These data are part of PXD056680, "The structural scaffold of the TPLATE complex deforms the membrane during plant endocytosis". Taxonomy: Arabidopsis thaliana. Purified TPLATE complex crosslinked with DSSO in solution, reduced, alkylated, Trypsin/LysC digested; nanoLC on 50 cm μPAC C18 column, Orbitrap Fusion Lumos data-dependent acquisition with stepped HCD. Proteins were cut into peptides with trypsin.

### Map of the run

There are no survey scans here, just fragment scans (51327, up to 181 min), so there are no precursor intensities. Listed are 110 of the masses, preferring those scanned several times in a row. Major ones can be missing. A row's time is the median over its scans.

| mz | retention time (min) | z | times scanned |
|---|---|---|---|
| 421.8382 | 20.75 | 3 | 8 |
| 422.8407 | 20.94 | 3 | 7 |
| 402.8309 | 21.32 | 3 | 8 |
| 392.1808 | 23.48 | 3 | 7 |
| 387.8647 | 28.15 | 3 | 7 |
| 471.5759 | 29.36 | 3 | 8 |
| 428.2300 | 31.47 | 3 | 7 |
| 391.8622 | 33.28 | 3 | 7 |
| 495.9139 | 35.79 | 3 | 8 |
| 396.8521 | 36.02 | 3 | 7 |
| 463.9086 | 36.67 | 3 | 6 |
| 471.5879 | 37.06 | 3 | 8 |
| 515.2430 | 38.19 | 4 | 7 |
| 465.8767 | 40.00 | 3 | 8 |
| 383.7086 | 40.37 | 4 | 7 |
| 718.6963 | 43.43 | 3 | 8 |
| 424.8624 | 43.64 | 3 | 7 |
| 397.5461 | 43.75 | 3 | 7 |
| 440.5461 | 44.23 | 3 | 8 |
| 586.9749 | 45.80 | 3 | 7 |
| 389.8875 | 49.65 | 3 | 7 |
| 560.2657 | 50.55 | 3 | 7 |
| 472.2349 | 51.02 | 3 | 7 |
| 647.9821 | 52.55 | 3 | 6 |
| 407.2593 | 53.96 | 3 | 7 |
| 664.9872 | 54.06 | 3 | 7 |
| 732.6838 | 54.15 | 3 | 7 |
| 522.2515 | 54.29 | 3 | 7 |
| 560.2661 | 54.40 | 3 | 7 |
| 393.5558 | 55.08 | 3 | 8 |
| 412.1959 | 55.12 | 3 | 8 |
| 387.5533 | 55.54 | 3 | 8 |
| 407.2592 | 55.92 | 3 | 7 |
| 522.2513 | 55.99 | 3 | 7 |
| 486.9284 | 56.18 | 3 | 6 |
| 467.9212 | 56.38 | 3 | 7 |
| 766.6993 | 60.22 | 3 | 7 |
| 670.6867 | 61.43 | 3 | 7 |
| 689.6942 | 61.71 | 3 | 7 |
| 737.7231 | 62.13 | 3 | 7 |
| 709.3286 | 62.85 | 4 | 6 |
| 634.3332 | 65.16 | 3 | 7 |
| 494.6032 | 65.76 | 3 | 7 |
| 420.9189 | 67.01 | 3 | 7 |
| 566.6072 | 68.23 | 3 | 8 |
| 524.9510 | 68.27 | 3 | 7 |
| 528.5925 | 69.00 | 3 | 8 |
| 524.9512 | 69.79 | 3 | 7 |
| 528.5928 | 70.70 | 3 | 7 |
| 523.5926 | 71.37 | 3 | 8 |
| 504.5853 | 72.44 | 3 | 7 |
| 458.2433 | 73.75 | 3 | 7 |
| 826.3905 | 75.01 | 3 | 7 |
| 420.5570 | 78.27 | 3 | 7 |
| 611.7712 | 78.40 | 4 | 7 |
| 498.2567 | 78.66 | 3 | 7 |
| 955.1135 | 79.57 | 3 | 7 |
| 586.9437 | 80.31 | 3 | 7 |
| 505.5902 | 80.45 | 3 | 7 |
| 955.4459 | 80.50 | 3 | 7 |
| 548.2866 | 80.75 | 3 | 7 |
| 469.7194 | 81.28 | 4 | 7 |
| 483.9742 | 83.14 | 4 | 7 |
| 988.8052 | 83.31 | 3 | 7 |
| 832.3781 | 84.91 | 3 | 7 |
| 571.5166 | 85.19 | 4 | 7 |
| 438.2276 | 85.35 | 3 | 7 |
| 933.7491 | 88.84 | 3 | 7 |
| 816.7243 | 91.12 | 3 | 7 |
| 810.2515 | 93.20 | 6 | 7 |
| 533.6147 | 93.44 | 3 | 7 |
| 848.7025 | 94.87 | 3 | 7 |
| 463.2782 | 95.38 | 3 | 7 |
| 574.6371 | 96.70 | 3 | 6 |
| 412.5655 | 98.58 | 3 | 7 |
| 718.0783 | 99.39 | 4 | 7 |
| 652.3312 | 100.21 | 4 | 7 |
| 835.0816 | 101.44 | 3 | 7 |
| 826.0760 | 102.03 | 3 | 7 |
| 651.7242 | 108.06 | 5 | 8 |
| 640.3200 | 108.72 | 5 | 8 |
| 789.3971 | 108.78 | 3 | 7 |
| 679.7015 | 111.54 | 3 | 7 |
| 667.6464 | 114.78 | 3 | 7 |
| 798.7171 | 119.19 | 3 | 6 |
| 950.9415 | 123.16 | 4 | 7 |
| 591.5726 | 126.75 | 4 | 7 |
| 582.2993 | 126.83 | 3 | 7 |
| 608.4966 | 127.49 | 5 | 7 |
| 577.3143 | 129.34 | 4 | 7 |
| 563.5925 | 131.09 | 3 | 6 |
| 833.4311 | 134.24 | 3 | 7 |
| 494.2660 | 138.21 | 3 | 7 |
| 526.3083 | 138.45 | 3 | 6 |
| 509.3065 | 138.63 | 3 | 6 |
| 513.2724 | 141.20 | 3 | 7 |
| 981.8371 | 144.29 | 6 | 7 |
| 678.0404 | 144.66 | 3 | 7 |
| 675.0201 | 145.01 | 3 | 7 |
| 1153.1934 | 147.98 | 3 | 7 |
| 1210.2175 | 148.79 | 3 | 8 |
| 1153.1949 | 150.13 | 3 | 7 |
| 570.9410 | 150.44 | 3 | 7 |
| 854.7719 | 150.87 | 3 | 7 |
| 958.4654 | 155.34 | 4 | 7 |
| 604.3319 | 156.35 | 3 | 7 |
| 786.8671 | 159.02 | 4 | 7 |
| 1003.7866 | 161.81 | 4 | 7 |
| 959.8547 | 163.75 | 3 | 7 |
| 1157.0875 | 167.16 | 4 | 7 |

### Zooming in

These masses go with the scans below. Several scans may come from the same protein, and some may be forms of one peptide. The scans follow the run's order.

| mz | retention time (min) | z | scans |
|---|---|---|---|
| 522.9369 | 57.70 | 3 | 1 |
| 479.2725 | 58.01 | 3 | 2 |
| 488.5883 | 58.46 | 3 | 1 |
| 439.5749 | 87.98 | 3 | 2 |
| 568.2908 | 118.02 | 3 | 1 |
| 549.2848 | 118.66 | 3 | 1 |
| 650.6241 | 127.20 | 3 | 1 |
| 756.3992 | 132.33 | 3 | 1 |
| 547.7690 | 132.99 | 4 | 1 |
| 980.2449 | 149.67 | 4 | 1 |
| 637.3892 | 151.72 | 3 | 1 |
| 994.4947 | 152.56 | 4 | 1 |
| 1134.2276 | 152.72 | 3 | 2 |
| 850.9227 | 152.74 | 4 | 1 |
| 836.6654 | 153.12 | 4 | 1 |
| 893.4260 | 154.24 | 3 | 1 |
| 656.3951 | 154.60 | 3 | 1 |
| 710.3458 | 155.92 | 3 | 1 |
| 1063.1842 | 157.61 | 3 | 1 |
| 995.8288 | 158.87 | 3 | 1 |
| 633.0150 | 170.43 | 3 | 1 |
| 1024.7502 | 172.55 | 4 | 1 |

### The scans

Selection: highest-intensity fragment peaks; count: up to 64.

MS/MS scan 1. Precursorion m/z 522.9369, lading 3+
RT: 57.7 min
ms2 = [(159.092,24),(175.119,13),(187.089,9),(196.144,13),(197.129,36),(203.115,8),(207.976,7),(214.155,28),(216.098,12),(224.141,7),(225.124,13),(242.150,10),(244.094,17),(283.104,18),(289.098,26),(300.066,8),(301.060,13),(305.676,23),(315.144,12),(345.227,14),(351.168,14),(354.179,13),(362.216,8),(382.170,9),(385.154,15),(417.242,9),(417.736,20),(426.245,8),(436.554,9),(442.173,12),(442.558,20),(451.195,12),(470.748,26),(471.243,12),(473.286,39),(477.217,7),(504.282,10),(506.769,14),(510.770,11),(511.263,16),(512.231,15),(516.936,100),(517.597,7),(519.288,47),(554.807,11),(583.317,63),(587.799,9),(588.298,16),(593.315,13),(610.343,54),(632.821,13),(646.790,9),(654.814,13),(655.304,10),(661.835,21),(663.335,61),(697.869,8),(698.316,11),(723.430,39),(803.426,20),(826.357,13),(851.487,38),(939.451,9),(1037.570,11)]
Ion assignments: 159.09 imm. W | 175.12 y1 | 214.16 a2 | 224.14 b2-H2O | 225.12 b2-NH3 | 242.15 b2 | 289.10 int C[Carbamidomethyl]GA | 305.68 y5²⁺ | 315.14 int WQ | 345.23 y3 | 362.22 y6²⁺ | 385.15 b3-NH3 | 417.74 y7-NH3²⁺ | 426.25 y7²⁺ | 442.17 b4-NH3 | 442.56 y11³⁺ | 473.29 y4 | 510.77 y8-NH3²⁺ | 512.23 b5-H2O | 516.94 p-H2O³⁺ | 519.29 y8²⁺ | 554.81 y9²⁺ | 583.32 y10²⁺ | 593.32 y5-NH3 | 610.34 y5 | 654.81 y11-NH3²⁺ | 663.34 y11²⁺ | 698.32 b6-H2O | 723.43 y6 | 851.49 y7 | 939.45 b8-H2O | 1037.57 y8
Top candidate: QLC[Carbamidomethyl]GAWQIHQGIR
Probability correct: 0.99
Not ruled out: none close
Protein: Gamma-tubulin complex component 2 (GCP2, Q9C5H9)

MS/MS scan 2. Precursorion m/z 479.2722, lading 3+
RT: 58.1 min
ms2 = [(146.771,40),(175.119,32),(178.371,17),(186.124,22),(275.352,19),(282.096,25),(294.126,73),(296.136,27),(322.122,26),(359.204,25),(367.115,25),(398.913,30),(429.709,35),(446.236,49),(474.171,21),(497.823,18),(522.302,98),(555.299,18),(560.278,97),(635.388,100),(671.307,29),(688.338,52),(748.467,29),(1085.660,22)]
Ion assignments: 175.12 y1 | 296.14 b2 | 359.20 y3 | 446.24 y4 | 522.30 b4 | 560.28 y5 | 635.39 b5 | 671.31 y6-NH3 | 688.34 y6 | 748.47 b6
Top candidate: H[Carbamidomethyl]TIILLQNSPSR
Probability correct: 0.50
Not ruled out: [Carbamidomethyl]-HTIILLQNSPSR (0.25); anything else (0.25)
Protein: Enhancer of rudimentary homolog (At5g10810, Q96319), if the peptide is right

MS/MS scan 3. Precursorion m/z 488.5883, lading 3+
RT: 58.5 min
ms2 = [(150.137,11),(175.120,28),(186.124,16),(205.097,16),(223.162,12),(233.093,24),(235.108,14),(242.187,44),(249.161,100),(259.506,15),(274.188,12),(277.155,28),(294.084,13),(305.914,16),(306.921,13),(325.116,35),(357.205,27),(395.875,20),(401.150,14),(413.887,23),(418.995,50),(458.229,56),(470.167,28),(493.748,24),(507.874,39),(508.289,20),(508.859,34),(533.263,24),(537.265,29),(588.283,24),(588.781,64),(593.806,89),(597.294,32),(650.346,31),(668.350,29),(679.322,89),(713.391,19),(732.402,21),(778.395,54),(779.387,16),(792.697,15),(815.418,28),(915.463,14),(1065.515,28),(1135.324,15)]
Ion assignments: 175.12 y1 | 249.16 a2 | 277.16 b2 | 458.23 y8²⁺ | 493.75 y9²⁺ | 537.27 y10²⁺ | 588.28 b11²⁺ | 588.78 b11²⁺ M+1 | 593.81 y11²⁺ | 650.35 y12²⁺ | 679.32 y6 | 778.40 y7
Top candidate: YLLSAHVGSC[Carbamidomethyl]SLR as its M+1 isotope
Probability correct: 0.99
Not ruled out: none close
Protein: Polypyrimidine tract-binding protein homolog 1 (PTB, Q9MAC5)

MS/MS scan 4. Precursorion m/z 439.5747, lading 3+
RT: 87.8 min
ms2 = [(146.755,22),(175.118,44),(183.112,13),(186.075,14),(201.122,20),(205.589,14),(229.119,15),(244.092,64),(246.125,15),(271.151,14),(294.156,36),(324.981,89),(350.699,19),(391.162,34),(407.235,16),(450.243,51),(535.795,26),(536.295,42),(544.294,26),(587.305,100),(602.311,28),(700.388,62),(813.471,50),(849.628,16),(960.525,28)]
Ion assignments: 175.12 y1 | 201.12 a2 | 229.12 b2 | 244.09 int DQ | 294.16 y4²⁺ | 350.70 y5²⁺ | 391.16 int DQF | 407.24 y6²⁺ | 450.24 y3 | 536.30 y8-NH3²⁺ | 587.31 y4 | 602.31 y9²⁺ | 700.39 y5 | 813.47 y6 | 960.53 y7
Top candidate: LDQFLIHFQR
Probability correct: 0.99
Not ruled out: none close
Protein: Regulator of nonsense transcripts UPF2 (UPF2, F4IUX6)

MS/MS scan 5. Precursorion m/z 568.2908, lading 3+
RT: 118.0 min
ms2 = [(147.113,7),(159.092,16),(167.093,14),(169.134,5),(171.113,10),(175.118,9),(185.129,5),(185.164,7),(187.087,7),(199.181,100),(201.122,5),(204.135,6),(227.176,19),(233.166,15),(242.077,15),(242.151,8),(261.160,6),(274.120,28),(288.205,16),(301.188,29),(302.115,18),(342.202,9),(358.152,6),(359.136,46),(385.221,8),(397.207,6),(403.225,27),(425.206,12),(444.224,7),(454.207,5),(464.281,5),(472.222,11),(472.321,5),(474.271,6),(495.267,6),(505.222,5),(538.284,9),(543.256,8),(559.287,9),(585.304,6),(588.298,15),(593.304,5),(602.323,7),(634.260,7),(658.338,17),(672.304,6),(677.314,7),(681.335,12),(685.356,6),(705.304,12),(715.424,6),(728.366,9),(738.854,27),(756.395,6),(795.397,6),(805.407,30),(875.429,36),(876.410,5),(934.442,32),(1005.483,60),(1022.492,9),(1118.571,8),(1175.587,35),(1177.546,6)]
Ion assignments: 147.11 y1 | 159.09 imm. W | 171.11 int GL | 185.13 int LA | 199.18 a2 | 204.14 y2 | 227.18 b2 | 242.15 int GLA | 274.12 int DW-CO | 301.19 y3 | 302.12 int DW | 342.20 b3 | 358.15 int YH[Carbamidomethyl] | 359.14 int DWG | 472.22 int IDWG | 495.27 y4 | 505.22 int FYH[Carbamidomethyl] | 585.30 b5 | 588.30 y10²⁺ | 634.26 int EFYH[Carbamidomethyl] | 658.34 y5 | 681.34 y11²⁺ | 738.85 y12²⁺ | 795.40 y13²⁺ | 805.41 y6 | 934.44 y7 | 1005.48 y8 | 1118.57 y9 | 1175.59 y10
Top candidate: LIDWGLAEFYH[Carbamidomethyl]PGK
Probability correct: 0.90
Not ruled out: none close
Protein: Casein kinase II subunit alpha-2 (CKA2, Q08466) (or a close relative)

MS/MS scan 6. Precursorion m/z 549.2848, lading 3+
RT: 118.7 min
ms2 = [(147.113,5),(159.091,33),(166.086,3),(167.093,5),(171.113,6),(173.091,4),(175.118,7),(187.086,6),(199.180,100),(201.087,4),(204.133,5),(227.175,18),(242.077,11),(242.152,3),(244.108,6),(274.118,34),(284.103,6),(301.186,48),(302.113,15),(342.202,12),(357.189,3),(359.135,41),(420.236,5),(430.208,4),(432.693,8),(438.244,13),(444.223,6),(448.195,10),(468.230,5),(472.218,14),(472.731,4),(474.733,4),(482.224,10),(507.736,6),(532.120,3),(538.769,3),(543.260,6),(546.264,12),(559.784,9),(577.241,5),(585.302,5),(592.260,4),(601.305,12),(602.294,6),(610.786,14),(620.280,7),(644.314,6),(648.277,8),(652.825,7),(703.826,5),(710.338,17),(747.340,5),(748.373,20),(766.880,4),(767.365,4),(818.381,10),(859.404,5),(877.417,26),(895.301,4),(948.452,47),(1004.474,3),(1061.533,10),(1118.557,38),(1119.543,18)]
Compared with scan 5, the neutral mass is about 57.02 Da lighter. Recurring here: that scan's b2, b3, b5, y1, y2 and y3. Shifted by that mass: scan 5's y4 to 438.24, y5 to 601.31, y6 to 748.37, y7 to 877.42, y8 to 948.45.
Ion assignments: 147.11 y1 | 159.09 imm. W | 171.11 int GL | 173.09 int AE-CO | 199.18 a2 | 201.09 int AE | 204.13 y2 | 227.18 b2 | 244.11 int WG | 274.12 int DW-CO | 301.19 y3 | 302.11 int DW | 342.20 b3 | 357.19 int WGL | 359.14 int DWG | 420.24 y4-H2O | 430.21 y7-H2O²⁺ | 438.24 y4 | 448.20 int FYH | 472.22 int IDWG | 474.73 y8²⁺ | 559.78 y10²⁺ | 577.24 int EFYH | 585.30 b5 | 601.31 y5 | 644.31 y11-NH3²⁺ | 652.83 y11²⁺ | 710.34 y12²⁺ | 748.37 y6 | 766.88 y13²⁺ | 859.40 y7-H2O | 877.42 y7 | 948.45 y8 | 1061.53 y9 | 1118.56 y10
Top candidate: LIDWGLAEFYHPGK
Probability correct: 0.99
Not ruled out: none close
Protein: Casein kinase II subunit alpha-2 (CKA2, Q08466) (or a close relative)

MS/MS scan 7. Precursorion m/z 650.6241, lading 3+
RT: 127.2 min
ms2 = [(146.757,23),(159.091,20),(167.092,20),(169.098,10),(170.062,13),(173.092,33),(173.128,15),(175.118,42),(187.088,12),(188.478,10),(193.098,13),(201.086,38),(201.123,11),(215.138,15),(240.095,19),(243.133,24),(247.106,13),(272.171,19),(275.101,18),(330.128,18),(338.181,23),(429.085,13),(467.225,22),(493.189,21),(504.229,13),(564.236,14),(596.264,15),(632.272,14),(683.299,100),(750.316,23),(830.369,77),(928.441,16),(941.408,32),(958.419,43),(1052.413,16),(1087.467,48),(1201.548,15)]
Ion assignments: 159.09 imm. W | 173.09 a2 | 175.12 y1 | 201.09 b2 | 215.14 int LE-CO | 243.13 int LE | 330.13 b3 | 338.18 y2 | 467.23 y3 | 493.19 b4 | 564.24 b5 | 596.26 y4 | 683.30 y5 | 750.32 b6 | 830.37 y6 | 941.41 y7-NH3 | 958.42 y7 | 1087.47 y8
Top candidate: AEEYAWLEQFSEEYR
Probability correct: 0.99
Not ruled out: none close
Protein: Transcription factor 25 (At2g46900, A0A178VSX5)

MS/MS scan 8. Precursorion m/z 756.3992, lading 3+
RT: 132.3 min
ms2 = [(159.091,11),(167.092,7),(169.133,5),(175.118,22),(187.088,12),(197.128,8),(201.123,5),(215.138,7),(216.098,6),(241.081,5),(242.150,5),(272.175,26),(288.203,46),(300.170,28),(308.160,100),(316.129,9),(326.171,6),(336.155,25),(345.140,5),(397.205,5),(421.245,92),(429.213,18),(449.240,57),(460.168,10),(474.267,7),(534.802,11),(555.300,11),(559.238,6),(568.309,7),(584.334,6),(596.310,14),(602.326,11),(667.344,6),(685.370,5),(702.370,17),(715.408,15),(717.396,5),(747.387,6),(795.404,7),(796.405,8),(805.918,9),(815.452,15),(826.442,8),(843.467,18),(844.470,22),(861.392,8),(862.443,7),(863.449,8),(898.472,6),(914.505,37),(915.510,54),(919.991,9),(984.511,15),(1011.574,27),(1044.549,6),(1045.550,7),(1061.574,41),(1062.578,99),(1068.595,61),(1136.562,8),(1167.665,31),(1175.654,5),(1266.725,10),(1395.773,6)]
Ion assignments: 159.09 imm. W | 175.12 y1 | 272.18 a2 | 300.17 b2 | 345.14 int SQE | 429.21 b3 | 460.17 int DSQE | 534.80 y10²⁺ | 555.30 y5 | 584.33 y11²⁺ | 702.37 y6 | 815.45 y7 | 863.45 y16²⁺ | 919.99 y17²⁺ | 984.51 y18²⁺ | 1011.57 y9 | 1068.60 y10 | 1167.67 y11 | 1266.73 y12 | 1395.77 y13
Top candidate: IWEIDSQEVVGPVLFGHSVR
Probability correct: 0.99
Not ruled out: none close
Protein: At4g01860 (At4g01860, Q8RXC4)

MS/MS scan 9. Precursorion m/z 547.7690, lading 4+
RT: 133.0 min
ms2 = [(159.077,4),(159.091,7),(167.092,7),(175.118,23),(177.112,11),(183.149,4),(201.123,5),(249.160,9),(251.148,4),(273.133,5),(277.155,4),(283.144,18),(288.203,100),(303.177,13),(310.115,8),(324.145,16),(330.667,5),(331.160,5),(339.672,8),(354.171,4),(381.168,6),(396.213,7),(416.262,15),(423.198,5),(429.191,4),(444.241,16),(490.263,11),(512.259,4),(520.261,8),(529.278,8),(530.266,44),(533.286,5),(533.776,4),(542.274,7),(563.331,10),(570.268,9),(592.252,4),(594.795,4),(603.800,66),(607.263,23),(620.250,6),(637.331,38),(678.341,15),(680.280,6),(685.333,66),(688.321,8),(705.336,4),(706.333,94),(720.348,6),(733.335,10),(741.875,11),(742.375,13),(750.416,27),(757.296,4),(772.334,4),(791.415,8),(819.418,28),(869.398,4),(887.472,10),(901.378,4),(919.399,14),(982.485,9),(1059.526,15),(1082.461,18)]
Ion assignments: 159.09 imm. W | 175.12 y1 | 249.16 int IY-CO | 277.16 int IY | 288.20 y2 | 310.12 int GDH | 324.15 b2 | 381.17 b3 | 423.20 int GDHL | 444.24 y7²⁺ | 490.26 y4 | 530.27 y9²⁺ | 594.80 y10-H2O²⁺ | 603.80 y10²⁺ | 607.26 b5 | 637.33 y5 | 678.34 a6 | 685.33 y11²⁺ | 688.32 b6-H2O | 706.33 b6 | 741.88 y12²⁺ | 742.38 y12²⁺ M+1 | 750.42 y6 | 791.42 y13²⁺ | 819.42 b7 | 887.47 y7 | 982.49 b8 | 1059.53 y9
Top candidate: WHGPEVIYFGDHLFSDLR
Probability correct: 0.99
Not ruled out: none close
Protein: HAD-superfamily hydrolase, subfamily IG, 5'-nucleotidase (At2g23890, A0A178VR03)

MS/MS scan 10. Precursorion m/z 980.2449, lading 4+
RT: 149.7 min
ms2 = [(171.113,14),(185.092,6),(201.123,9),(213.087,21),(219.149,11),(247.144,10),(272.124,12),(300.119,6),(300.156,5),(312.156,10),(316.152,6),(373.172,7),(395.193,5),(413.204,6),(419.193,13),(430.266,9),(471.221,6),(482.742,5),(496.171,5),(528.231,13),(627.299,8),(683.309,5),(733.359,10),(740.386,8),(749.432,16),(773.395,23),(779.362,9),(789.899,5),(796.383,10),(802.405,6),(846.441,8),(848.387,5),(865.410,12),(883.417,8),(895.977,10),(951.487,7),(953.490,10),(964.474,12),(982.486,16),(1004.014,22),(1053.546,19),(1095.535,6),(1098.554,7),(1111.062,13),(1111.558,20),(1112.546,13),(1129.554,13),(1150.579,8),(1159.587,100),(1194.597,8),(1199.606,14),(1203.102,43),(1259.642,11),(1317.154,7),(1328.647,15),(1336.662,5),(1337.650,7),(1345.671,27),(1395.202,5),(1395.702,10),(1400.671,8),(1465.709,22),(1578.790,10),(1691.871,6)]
Ion assignments: 171.11 b2 | 185.09 int SP | 201.12 int LS | 213.09 int PD | 219.15 int VF-CO | 247.14 int VF | 272.12 int VGD | 300.12 int SPD | 300.16 b3 | 312.16 int PDV | 316.15 int DLS | 373.17 int GDLS | 413.20 int PDLS | 419.19 int FVGD | 430.27 y4 | 471.22 b5 | 528.23 int PDVTD | 627.30 int PDVTDV | 733.36 y12²⁺ | 749.43 y6 | 773.40 y20³⁺ | 779.36 b8-NH3 | 789.90 y13²⁺ | 796.38 b8 | 802.41 y21³⁺ | 846.44 y14²⁺ | 865.41 b9-H2O | 883.42 b9 | 895.98 y15²⁺ | 951.49 y8 | 953.49 y16²⁺ | 964.47 b10-H2O | 982.49 b10 | 1004.01 y17²⁺ | 1053.55 y18²⁺ | 1098.55 y9 | 1111.06 y19²⁺ | 1111.56 y19²⁺ M+1 | 1129.55 b11 | 1150.58 y20-H2O²⁺ | 1159.59 y20²⁺ | 1194.60 y21-NH3²⁺ | 1199.61 y10 | 1203.10 y21²⁺ | 1259.64 y22²⁺ | 1317.15 y23²⁺ | 1328.65 y11 | 1336.66 y24-H2O²⁺ | 1345.67 y24²⁺ | 1395.20 y25²⁺ | 1395.70 y25²⁺ M+1 | 1400.67 b14 | 1465.71 y12 | 1578.79 y13 | 1691.87 y14
Top candidate: AVENGPDLSVFVGDLSPDVTDVLLHETFSDRYPSVK
Probability correct: 0.99
Not ruled out: none close
Protein: Polyadenylate-binding protein RBP47B (RBP47B, Q0WW84)

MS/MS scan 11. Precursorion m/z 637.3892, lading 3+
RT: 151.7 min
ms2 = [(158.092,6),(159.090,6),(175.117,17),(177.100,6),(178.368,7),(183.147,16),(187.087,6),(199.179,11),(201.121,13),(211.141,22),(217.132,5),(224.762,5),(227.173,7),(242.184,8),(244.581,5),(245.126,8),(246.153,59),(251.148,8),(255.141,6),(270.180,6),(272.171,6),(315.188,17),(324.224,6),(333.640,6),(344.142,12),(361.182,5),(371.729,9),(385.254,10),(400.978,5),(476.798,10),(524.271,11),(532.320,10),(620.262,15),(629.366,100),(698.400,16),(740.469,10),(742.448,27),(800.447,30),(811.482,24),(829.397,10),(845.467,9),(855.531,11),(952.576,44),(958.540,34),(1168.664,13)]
Ion assignments: 158.09 y1-NH3 | 175.12 y1 | 183.15 int PI-CO | 199.18 int IL-CO | 211.14 int PI | 217.13 int FP-CO | 227.17 int IL | 242.18 b2 | 245.13 int FP | 255.14 y2-NH3 | 272.17 y2 | 315.19 y5²⁺ | 324.22 int PIL | 344.14 int DVE | 371.73 y6²⁺ | 385.25 y3 | 476.80 y8²⁺ | 532.32 y4 | 629.37 y5 | 698.40 b6 | 742.45 y6 | 811.48 b7 | 855.53 y7 | 952.58 y8 | 958.54 b8 | 1168.66 b10
Top candidate: IKDVEILFPILPFLPR
Probability correct: 0.99
Not ruled out: none close
Protein: hypothetical protein (AT9943_LOCUS18035, A0A7G2F4B1)

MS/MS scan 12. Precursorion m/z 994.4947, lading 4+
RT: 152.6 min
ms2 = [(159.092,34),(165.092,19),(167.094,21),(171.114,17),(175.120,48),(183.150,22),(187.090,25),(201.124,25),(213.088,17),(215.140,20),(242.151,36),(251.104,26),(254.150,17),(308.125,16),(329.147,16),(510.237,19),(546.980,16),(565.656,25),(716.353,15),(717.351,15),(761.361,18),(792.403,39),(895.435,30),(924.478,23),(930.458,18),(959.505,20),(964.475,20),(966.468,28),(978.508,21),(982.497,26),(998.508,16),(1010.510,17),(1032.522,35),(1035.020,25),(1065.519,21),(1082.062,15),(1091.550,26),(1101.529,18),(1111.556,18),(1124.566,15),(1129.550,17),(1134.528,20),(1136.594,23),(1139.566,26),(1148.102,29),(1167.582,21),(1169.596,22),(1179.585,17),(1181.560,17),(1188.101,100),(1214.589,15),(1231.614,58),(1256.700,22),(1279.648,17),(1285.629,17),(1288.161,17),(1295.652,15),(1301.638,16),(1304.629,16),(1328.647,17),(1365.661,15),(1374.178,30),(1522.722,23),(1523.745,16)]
Ion assignments: 171.11 b2 | 792.40 y20³⁺ | 924.48 y15²⁺ | 964.48 b10-H2O | 982.50 b10 | 998.51 y26³⁺ | 1032.52 y17²⁺ | 1082.06 y18²⁺ | 1111.56 b11-H2O | 1129.55 b11 | 1136.59 y30³⁺ | 1139.57 y19²⁺ | 1179.59 y20-NH3²⁺ | 1188.10 y20²⁺ | 1231.61 y21²⁺ | 1279.65 y22-NH3²⁺ | 1285.63 b13 | 1288.16 y22²⁺ | 1328.65 y11 | 1365.66 y24-NH3²⁺ | 1374.18 y24²⁺ | 1522.72 y12
Top candidate: AVENGPDLSVFVGDLSPDVTDVLLH[Carbamidomethyl]ETFSDRYPSVK
Probability correct: 0.40
Not ruled out: anything else (0.60)
Protein: Polyadenylate-binding protein RBP47B (RBP47B, Q0WW84), if the peptide is right

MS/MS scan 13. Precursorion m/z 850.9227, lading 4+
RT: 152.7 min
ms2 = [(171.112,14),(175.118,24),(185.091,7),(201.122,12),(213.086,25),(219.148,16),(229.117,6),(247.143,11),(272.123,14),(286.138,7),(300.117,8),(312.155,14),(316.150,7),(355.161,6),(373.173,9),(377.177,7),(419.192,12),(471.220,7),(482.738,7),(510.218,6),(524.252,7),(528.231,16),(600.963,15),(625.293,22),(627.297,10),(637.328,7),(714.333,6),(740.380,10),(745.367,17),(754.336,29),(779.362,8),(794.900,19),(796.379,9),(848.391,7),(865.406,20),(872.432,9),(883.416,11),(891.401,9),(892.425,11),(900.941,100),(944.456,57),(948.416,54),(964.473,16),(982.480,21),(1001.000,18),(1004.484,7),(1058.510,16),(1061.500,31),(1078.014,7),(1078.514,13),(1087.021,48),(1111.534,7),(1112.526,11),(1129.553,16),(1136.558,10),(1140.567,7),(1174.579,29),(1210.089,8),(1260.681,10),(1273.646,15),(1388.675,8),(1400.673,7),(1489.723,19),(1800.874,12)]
Relative to scan 10, the neutral mass is about 517.29 Da lighter. Shared peaks include that scan's b2, b5, b8, b9, b10, b11 and b14. Shifted by that mass, divided by the ion's charge: scan 10's y12 to 948.42 (y7 here), y13 to 1061.50 (y8 here), y14 to 1174.58 (y9 here), y15²⁺ to 637.33 (y10²⁺ here), y17²⁺ to 745.37 (y12²⁺ here).
Ion assignments: 171.11 b2 | 175.12 y1 | 185.09 int SP | 201.12 int LS | 213.09 int PD | 219.15 int VF-CO | 229.12 int VE | 247.14 int VF | 272.12 int VGD | 286.14 int GDL | 300.12 int SPD | 312.16 int PDV | 316.15 int DLS | 373.17 int GDLS | 377.18 y3 | 419.19 int FVGD | 471.22 b5 | 524.25 y4 | 528.23 int PDVTD | 600.96 y15³⁺ | 625.29 y5 | 627.30 int PDVTDV | 637.33 y10²⁺ | 745.37 y12²⁺ | 754.34 y6 | 779.36 b8-NH3 | 794.90 y13²⁺ | 796.38 b8 | 865.41 b9-H2O | 883.42 b9 | 892.43 y15-NH3²⁺ | 900.94 y15²⁺ | 944.46 y16²⁺ | 948.42 y7 | 964.47 b10-H2O | 982.48 b10 | 1001.00 y17²⁺ | 1058.51 y18²⁺ | 1061.50 y8 | 1078.01 y19-H2O²⁺ | 1078.51 y19-NH3²⁺ | 1087.02 y19²⁺ | 1111.53 b11-H2O | 1112.53 b11-NH3 | 1129.55 b11 | 1136.56 y20²⁺ | 1174.58 y9 | 1210.09 y21²⁺ | 1273.65 y10 | 1388.68 y11 | 1400.67 b14 | 1489.72 y12 | 1800.87 y15
Top candidate: AVENGPDLSVFVGDLSPDVTDVLLH[Carbamidomethyl]ETFSDR
Probability correct: 0.75
Not ruled out: anything else (0.25)
Protein: Polyadenylate-binding protein RBP47B (RBP47B, Q0WW84), if the peptide is right

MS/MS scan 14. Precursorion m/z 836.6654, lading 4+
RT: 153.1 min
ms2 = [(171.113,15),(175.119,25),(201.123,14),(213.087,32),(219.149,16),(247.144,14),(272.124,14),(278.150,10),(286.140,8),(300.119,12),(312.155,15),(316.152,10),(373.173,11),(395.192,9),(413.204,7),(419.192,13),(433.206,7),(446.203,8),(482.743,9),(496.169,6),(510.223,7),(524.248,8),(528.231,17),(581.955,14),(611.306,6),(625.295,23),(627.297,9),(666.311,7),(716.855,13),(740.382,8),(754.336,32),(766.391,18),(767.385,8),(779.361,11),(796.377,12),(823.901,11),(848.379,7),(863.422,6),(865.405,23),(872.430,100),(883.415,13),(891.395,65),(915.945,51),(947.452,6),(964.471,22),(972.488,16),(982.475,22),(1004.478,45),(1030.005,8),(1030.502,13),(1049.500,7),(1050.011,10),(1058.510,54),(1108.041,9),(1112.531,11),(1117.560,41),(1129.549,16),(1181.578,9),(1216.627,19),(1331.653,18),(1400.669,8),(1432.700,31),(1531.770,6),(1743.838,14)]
Against scan 10, the neutral mass is about 574.32 Da lighter. Shared peaks include that scan's b2, b8, b9, b10, b11 and b14. Shifted by that mass: scan 10's y6 to 175.12 (y1 here), y9 to 524.25 (y4 here), y10 to 625.30 (y5 here), y11 to 754.34 (y6 here), y12 to 891.40 (y7 here).
Ion assignments: 171.11 b2 | 175.12 y1 | 201.12 int LS | 213.09 int PD | 219.15 int VF-CO | 247.14 int VF | 272.12 int VGD | 286.14 int GDL | 300.12 int SPD | 312.16 int PDV | 316.15 int DLS | 373.17 int GDLS | 413.20 int PDLS | 419.19 int FVGD | 446.20 y7²⁺ | 524.25 y4 | 528.23 int PDVTD | 581.96 y15³⁺ | 625.30 y5 | 627.30 int PDVTDV | 716.86 y12²⁺ | 754.34 y6 | 766.39 y13²⁺ | 779.36 b8-NH3 | 796.38 b8 | 823.90 y14²⁺ | 863.42 y15-H2O²⁺ | 865.41 b9-H2O | 872.43 y15²⁺ | 883.42 b9 | 891.40 y7 | 915.95 y16²⁺ | 964.47 b10-H2O | 972.49 y17²⁺ | 982.48 b10 | 1004.48 y8 | 1030.01 y18²⁺ | 1030.50 y18²⁺ M+1 | 1049.50 y19-H2O²⁺ | 1050.01 y19-H2O²⁺ M+1 | 1058.51 y19²⁺ | 1108.04 y20²⁺ | 1112.53 b11-NH3 | 1117.56 y9 | 1129.55 b11 | 1181.58 y21²⁺ | 1216.63 y10 | 1331.65 y11 | 1400.67 b14 | 1432.70 y12 | 1531.77 y13 | 1743.84 y15
Top candidate: AVENGPDLSVFVGDLSPDVTDVLLHETFSDR
Probability correct: 0.99
Not ruled out: none close
Protein: Polyadenylate-binding protein RBP47B (RBP47B, Q0WW84)

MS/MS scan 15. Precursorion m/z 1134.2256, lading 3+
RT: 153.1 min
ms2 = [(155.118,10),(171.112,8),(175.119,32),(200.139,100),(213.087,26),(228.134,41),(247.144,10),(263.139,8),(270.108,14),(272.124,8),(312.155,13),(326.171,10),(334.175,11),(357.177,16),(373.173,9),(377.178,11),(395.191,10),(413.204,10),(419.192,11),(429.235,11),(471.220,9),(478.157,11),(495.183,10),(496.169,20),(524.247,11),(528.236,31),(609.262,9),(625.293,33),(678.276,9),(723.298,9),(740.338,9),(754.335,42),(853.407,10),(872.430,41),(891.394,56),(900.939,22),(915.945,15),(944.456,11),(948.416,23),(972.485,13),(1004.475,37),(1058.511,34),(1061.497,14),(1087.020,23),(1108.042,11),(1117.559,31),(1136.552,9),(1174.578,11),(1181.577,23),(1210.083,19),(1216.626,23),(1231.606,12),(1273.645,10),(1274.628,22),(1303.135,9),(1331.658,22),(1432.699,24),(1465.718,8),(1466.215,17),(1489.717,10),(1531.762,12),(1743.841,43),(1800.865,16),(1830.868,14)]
Compared with scan 14, this peptide measures about 57.02 Da heavier. Shared peaks include that scan's y13, y15, y15²⁺, y16²⁺, y17²⁺, y19²⁺, y20²⁺ and y21²⁺. Shifted by that mass: that scan's b2 to 228.13, b8 to 853.41.
Ion assignments: 175.12 y1 | 200.14 a2 | 213.09 int PD | 228.13 b2 | 247.14 int VF | 270.11 int GPD | 272.12 int VGD | 312.16 int PDV | 326.17 int PDL | 334.18 int SVF | 357.18 b3 | 373.17 int GDLS | 377.18 y3 | 413.20 int PDLS | 419.19 int FVGD | 429.24 int TDVL | 471.22 b4 | 524.25 y4 | 528.24 b5 | 625.29 b6 | 723.30 b7-NH3 | 754.34 y6 | 853.41 b8 | 872.43 y15²⁺ | 891.39 y7 | 915.95 y16²⁺ | 972.49 y17²⁺ | 1004.48 y8 | 1058.51 y19²⁺ | 1108.04 y20²⁺ | 1117.56 y9 | 1181.58 y21²⁺ | 1216.63 y10 | 1274.63 y23²⁺ | 1331.66 y11 | 1432.70 y12 | 1465.72 y27²⁺ | 1466.22 y27²⁺ M+1 | 1531.76 y13 | 1743.84 y15 | 1830.87 y16
Top candidate: [Carbamidomethyl]-AVENGPDLSVFVGDLSPDVTDVLLHETFSDR
Probability correct: 0.65
Not ruled out: AVE[Carbamidomethyl]NGPDLSVFVGDLSPDVTDVLLHETFSDR (0.05); anything else (0.30)
Protein: Polyadenylate-binding protein RBP47B (RBP47B, Q0WW84), if the peptide is right

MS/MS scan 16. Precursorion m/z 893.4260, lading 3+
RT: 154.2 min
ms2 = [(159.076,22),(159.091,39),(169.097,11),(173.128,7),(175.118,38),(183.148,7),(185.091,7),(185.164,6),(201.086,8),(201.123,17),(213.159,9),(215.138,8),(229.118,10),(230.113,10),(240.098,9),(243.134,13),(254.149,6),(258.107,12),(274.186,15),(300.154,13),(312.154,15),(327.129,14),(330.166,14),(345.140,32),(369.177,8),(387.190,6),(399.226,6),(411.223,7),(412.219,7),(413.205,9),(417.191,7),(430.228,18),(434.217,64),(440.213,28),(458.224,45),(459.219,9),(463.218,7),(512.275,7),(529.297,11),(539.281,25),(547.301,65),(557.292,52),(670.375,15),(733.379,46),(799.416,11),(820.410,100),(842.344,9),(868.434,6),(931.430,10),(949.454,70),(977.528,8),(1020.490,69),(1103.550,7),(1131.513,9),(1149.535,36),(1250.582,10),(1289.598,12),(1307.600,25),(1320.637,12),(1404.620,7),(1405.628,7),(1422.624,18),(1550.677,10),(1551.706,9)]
Ion assignments: 159.08 b2 | 159.09 imm. W | 173.13 int SL-CO | 175.12 y1 | 185.16 int LV-CO | 201.09 int EA | 201.12 int SL | 213.16 int LV | 215.14 int IE-CO | 229.12 int DL | 230.11 b3 | 240.10 int EQ-H2O | 243.13 int IE | 258.11 int EQ | 274.19 y2 | 300.15 int ADL | 312.15 int IES-H2O | 327.13 b4-H2O | 330.17 int IES | 345.14 b4 | 417.19 y3-NH3 | 430.23 a5 | 434.22 y3 | 440.21 b5-H2O | 458.22 b5 | 529.30 a6 | 539.28 b6-H2O | 547.30 y4 | 557.29 b6 | 670.38 b7 | 733.38 y5 | 799.42 b8 | 820.41 y6 | 868.43 b9-H2O | 949.45 y7 | 1020.49 y8 | 1131.51 y9-H2O | 1149.54 y9 | 1250.58 y10 | 1289.60 y11-H2O | 1307.60 y11 | 1404.62 y12-H2O | 1405.63 y12-H2O M+1 | 1422.62 y12 | 1550.68 y13
Top candidate: SAADLVIESLEQDGTEAESWLC[Carbamidomethyl]VR
Probability correct: 0.99
Not ruled out: none close
Protein: Transcription factor 25 (At2g46900, A0A178VSX5)

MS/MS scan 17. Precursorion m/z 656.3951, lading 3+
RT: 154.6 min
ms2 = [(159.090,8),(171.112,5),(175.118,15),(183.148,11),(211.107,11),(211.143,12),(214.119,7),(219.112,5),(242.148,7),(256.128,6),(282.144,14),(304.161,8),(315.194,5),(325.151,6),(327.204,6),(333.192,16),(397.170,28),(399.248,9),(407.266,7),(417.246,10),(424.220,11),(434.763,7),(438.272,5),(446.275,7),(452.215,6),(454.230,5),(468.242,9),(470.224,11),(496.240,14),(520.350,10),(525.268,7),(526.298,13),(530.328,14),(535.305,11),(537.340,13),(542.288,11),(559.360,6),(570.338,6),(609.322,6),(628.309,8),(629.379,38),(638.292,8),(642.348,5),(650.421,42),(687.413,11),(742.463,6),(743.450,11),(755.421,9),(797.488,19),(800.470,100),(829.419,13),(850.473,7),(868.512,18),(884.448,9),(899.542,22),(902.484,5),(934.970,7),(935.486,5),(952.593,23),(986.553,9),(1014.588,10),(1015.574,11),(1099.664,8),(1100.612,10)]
Ion assignments: 171.11 b1 | 175.12 y1 | 315.19 y5²⁺ | 434.76 b7²⁺ | 629.38 y5 | 642.35 b5 | 742.46 y6 | 755.42 b6 | 868.51 b7 | 952.59 y8 | 1015.57 b8 | 1099.66 y9
Top candidate: [Carbamidomethyl]-IKDVEILFPILPFLPR
Probability correct: 0.35
Not ruled out: IKDVE[Carbamidomethyl]ILFPILPFLPR (0.30); IKD[Carbamidomethyl]VEILFPILPFLPR (0.10); IK[Carbamidomethyl]DVEILFPILPFLPR (0.05); anything else (0.20)
Protein: hypothetical protein (AT9943_LOCUS18035, A0A7G2F4B1)

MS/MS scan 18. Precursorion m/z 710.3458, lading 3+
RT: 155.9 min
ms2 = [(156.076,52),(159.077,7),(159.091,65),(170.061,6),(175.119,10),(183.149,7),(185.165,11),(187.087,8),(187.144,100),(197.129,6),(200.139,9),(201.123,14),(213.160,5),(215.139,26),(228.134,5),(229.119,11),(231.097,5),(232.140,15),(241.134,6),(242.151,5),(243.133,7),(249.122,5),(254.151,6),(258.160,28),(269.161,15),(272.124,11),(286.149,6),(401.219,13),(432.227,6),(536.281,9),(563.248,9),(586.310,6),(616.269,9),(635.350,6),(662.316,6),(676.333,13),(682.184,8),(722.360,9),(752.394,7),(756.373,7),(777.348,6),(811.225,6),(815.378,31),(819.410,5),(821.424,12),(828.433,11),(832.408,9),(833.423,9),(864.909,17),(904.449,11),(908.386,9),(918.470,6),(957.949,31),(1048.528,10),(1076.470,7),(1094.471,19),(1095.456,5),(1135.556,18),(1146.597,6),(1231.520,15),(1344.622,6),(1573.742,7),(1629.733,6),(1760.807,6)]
Ion assignments: 156.08 y1 | 159.09 imm. W | 187.14 a2 | 197.13 b2-H2O | 201.12 int DL-CO | 215.14 b2 | 229.12 int DL | 231.10 int ET | 269.16 y2 | 272.12 int VGD | 401.22 b3 | 432.23 y3 | 616.27 y9²⁺ | 662.32 y5 | 777.35 y6 | 815.38 y13²⁺ | 864.91 y14²⁺ | 908.39 y7 | 957.95 y15²⁺ | 1076.47 y8-H2O | 1094.47 y8 | 1231.52 y9 | 1344.62 y10 | 1629.73 y13
Top candidate: TLWVGDLLHWMDETYLH
Probability correct: 0.99
Not ruled out: none close
Protein: Polyadenylate-binding protein RBP47B (RBP47B, Q0WW84) (or a close relative)

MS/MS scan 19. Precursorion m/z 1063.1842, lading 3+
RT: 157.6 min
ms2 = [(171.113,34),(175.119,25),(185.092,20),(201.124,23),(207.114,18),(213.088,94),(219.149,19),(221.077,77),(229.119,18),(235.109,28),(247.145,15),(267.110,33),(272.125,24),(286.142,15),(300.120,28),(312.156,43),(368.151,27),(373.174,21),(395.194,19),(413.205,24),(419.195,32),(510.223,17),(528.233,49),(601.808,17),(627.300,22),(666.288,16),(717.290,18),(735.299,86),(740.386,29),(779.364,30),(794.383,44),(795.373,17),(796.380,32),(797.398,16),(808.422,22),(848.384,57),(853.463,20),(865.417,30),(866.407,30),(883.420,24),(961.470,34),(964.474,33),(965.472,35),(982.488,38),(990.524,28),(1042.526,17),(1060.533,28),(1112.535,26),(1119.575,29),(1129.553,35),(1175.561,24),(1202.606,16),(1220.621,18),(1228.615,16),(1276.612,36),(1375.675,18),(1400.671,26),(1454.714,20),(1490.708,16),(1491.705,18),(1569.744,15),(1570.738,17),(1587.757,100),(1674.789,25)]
Compared with scan 14, this peptide measures about 156.10 Da lighter. Recurring here: scan 14's b2, b8, b9, b10, b11 and b14. Shifted by that mass: that scan's y4 to 368.15 (y3 here), y7 to 735.30 (y6 here), y8 to 848.38 (y7 here), y9 to 961.47 (y8 here), y10 to 1060.53 (y9 here).
Ion assignments: 171.11 b2 | 185.09 int SP | 201.12 int LS | 207.11 int FS-CO | 213.09 int PD | 219.15 int VF-CO | 221.08 y2 | 229.12 int VE | 235.11 int FS | 247.15 int VF | 267.11 int HE | 272.13 int VGD | 286.14 int GDL | 300.12 int SPD | 312.16 int PDV | 368.15 y3 | 373.17 int GDLS | 413.21 int PDLS | 419.20 int FVGD | 528.23 int PDVTD | 627.30 int PDVTDV | 717.29 y6-H2O | 735.30 y6 | 779.36 b8-NH3 | 794.38 y14²⁺ | 796.38 b8 | 848.38 y7 | 865.42 b9-H2O | 883.42 b9 | 961.47 y8 | 964.47 b10-H2O | 965.47 b10-NH3 | 982.49 b10 | 1042.53 y9-H2O | 1060.53 y9 | 1112.54 b11-NH3 | 1129.55 b11 | 1175.56 y10 | 1228.62 b12 | 1276.61 y11 | 1375.68 y12 | 1400.67 b14 | 1490.71 y13 | 1491.71 y13 M+1 | 1569.74 y14-H2O | 1570.74 y14-H2O M+1 | 1587.76 y14 | 1674.79 y15
Top candidate: AVENGPDLSVFVGDLSPDVTDVLLHETFSD
Probability correct: 0.99
Not ruled out: none close
Protein: Polyadenylate-binding protein RBP47B (RBP47B, Q0WW84)

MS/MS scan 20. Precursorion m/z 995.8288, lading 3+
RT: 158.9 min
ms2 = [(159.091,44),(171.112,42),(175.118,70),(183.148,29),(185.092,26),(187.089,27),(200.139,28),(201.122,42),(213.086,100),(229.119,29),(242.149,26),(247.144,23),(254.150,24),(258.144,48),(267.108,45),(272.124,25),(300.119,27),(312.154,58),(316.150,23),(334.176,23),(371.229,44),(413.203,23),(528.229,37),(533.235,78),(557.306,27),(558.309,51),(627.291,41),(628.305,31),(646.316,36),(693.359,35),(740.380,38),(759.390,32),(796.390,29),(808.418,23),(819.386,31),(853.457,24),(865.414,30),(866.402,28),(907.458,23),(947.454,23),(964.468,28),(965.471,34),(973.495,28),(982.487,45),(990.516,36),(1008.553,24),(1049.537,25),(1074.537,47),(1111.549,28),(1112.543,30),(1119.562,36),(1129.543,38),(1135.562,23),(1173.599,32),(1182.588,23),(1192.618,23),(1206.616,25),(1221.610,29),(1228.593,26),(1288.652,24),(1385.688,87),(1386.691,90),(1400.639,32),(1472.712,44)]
Against scan 19, this peptide measures about 202.07 Da lighter. Shared peaks include that scan's b2, b8, b10 and b11. Shifted by that mass: that scan's y6 to 533.24 (y4 here), y7 to 646.32 (y5 here), y8 to 759.39 (y6 here), y10 to 973.50 (y8 here), y11 to 1074.54 (y9 here).
Ion assignments: 171.11 b2 | 272.12 int VGD | 300.12 int SPD | 312.15 int PDV | 316.15 int DLS | 334.18 int SVF | 413.20 int PDLS | 528.23 int PDVTD | 533.24 y4 | 627.29 int PDVTDV | 628.31 y5-H2O | 646.32 y5 | 693.36 y12²⁺ | 759.39 y6 | 796.39 b8 | 865.41 b9-H2O | 866.40 b9-NH3 | 964.47 b10-H2O | 965.47 b10-NH3 | 973.50 y8 | 982.49 b10 | 1074.54 y9 | 1111.55 b11-H2O | 1112.54 b11-NH3 | 1129.54 b11 | 1173.60 y10 | 1288.65 y11 | 1385.69 y12 | 1386.69 y12 M+1 | 1472.71 y13
Top candidate: AVENGPDLSVFVGDLSPDVTDVLLHETF
Probability correct: 0.90
Not ruled out: none close
Protein: Polyadenylate-binding protein RBP47B (RBP47B, Q0WW84)

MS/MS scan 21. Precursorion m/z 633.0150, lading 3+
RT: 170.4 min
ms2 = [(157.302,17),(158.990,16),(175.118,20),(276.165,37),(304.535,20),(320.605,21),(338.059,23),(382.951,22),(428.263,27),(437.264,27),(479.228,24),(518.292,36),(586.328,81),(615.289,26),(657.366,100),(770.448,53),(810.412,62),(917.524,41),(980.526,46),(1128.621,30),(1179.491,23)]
Ion assignments: 175.12 y1 | 428.26 y4 | 586.33 y6 | 657.37 y7 | 770.45 y8 | 810.41 b8 | 917.52 y9 | 980.53 b10
Top candidate: SPNPVMALVAFLASAVGPR
Probability correct: 0.90
Not ruled out: none close
Protein: SWI/SNF complex subunit SWI3C (SWI3C, Q9XI07)

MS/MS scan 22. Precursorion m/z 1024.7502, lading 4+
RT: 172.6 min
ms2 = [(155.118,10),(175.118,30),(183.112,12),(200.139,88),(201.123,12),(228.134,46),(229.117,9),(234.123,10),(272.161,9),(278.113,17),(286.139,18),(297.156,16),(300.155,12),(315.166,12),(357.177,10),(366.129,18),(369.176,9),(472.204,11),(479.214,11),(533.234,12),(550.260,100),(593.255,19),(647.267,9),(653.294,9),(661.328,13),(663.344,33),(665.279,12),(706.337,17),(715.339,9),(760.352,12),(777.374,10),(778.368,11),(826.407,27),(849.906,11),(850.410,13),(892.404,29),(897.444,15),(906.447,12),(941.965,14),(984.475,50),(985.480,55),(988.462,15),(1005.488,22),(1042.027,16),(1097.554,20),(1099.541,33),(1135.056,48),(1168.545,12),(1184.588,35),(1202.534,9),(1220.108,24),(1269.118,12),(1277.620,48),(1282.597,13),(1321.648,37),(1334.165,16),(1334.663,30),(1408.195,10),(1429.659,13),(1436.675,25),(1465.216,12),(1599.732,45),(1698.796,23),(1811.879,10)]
Ion assignments: 175.12 y1 | 183.11 int IS-H2O | 200.14 a2 | 201.12 int IS | 228.13 b2 | 229.12 int DI | 272.16 int LSA | 278.11 int YN | 286.14 int IDG | 297.16 b3-H2O | 300.16 int DIA | 315.17 b3 | 357.18 int DGLA | 366.13 int SYD | 479.21 int ISYD | 533.23 y4-NH3 | 550.26 y4 | 593.26 b5 | 661.33 y11²⁺ | 663.34 y5 | 706.34 b6 | 760.35 b7-NH3 | 777.37 b7 | 826.41 y6 | 849.91 y14²⁺ | 850.41 y14²⁺ M+1 | 892.40 b8 | 897.44 y7 | 906.45 y15²⁺ | 941.97 y16²⁺ | 984.48 y8 | 985.48 y17²⁺ | 988.46 b9-NH3 | 1005.49 b9 | 1042.03 y18²⁺ | 1097.55 y9 | 1099.54 y19²⁺ | 1135.06 y20²⁺ | 1168.55 b10 | 1184.59 y10 | 1220.11 y22²⁺ | 1269.12 y23-NH3²⁺ | 1277.62 y23²⁺ | 1282.60 b11 | 1321.65 y11 | 1334.17 y24²⁺ | 1334.66 y24²⁺ M+1 | 1429.66 b12 | 1436.68 y12 | 1599.73 y13 | 1698.80 y14 | 1811.88 y15
Top candidate: NISYDIADLYNFIDGLADLSALVYDHSISAYLPYDR
Probability correct: 0.99
Not ruled out: none close
Protein: Enhancer of rudimentary homolog (At5g10810, Q96319)

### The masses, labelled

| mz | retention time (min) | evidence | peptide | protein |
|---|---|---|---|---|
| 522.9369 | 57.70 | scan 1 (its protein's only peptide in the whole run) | QLC[Carbamidomethyl]GAWQIHQGIR | GCP2 (rests on one peptide) |
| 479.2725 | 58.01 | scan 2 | H[Carbamidomethyl]TIILLQNSPSR (only a guess) | At5g10810, if the peptide is right |
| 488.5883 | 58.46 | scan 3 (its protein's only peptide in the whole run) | YLLSAHVGSC[Carbamidomethyl]SLR as its M+1 isotope | PTB (rests on one peptide) |
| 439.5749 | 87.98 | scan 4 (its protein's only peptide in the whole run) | LDQFLIHFQR | UPF2 (rests on one peptide) |
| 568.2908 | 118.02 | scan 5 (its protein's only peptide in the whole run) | LIDWGLAEFYH[Carbamidomethyl]PGK | CKA2 (or a close relative) (rests on one peptide) |
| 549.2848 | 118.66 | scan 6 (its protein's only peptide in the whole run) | LIDWGLAEFYHPGK | CKA2 (or a close relative) (rests on one peptide) |
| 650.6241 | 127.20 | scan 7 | AEEYAWLEQFSEEYR | Transcription factor 25 (A0A178VSX5) |
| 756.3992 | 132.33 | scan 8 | IWEIDSQEVVGPVLFGHSVR | At4g01860 (Q8RXC4) |
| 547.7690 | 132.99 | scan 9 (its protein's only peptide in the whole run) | WHGPEVIYFGDHLFSDLR | HAD-superfamily hydrolase, subfamily IG, 5'-nucleotidase (A0A178VR03) (rests on one peptide) |
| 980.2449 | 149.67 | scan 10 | AVENGPDLSVFVGDLSPDVTDVLLHETFSDRYPSVK | RBP47B |
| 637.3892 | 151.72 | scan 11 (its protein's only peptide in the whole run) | IKDVEILFPILPFLPR | hypothetical protein (A0A7G2F4B1) (rests on one peptide) |
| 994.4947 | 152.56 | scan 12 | AVENGPDLSVFVGDLSPDVTDVLLH[Carbamidomethyl]ETFSDRYPSVK (only a guess) | RBP47B, if the peptide is right |
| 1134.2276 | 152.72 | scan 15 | [Carbamidomethyl]-AVENGPDLSVFVGDLSPDVTDVLLHETFSDR (uncertain) | RBP47B, if the peptide is right |
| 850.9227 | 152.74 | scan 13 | AVENGPDLSVFVGDLSPDVTDVLLH[Carbamidomethyl]ETFSDR (uncertain) | RBP47B, if the peptide is right |
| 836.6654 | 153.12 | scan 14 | AVENGPDLSVFVGDLSPDVTDVLLHETFSDR | RBP47B |
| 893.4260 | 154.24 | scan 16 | SAADLVIESLEQDGTEAESWLC[Carbamidomethyl]VR | Transcription factor 25 (A0A178VSX5) |
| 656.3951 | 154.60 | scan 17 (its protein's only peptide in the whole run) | [Carbamidomethyl]-IKDVEILFPILPFLPR (site uncertain) | hypothetical protein (A0A7G2F4B1) (rests on one peptide) |
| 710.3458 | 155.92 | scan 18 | TLWVGDLLHWMDETYLH | RBP47B (or a close relative) |
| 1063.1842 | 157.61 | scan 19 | AVENGPDLSVFVGDLSPDVTDVLLHETFSD | RBP47B |
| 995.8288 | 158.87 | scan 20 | AVENGPDLSVFVGDLSPDVTDVLLHETF | RBP47B |
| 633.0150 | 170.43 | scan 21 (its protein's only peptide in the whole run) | SPNPVMALVAFLASAVGPR | SWI3C (rests on one peptide) |
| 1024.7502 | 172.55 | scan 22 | NISYDIADLYNFIDGLADLSALVYDHSISAYLPYDR | At5g10810 |

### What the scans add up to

- Scans 7 and 16: 2 peptides of Transcription factor 25 (At2g46900, A0A178VSX5). These scans cover residues 370-384 and 501-524 of its 627 residues.
- Scans 10, 14, 18, 19 and 20: 5 peptides of Polyadenylate-binding protein RBP47B (RBP47B, Q0WW84). These scans cover residues 109-125 and 195-230 of its 435 residues. 1 of the peptides could also come from a close relative. Scans 12, 13 and 15 may belong here too.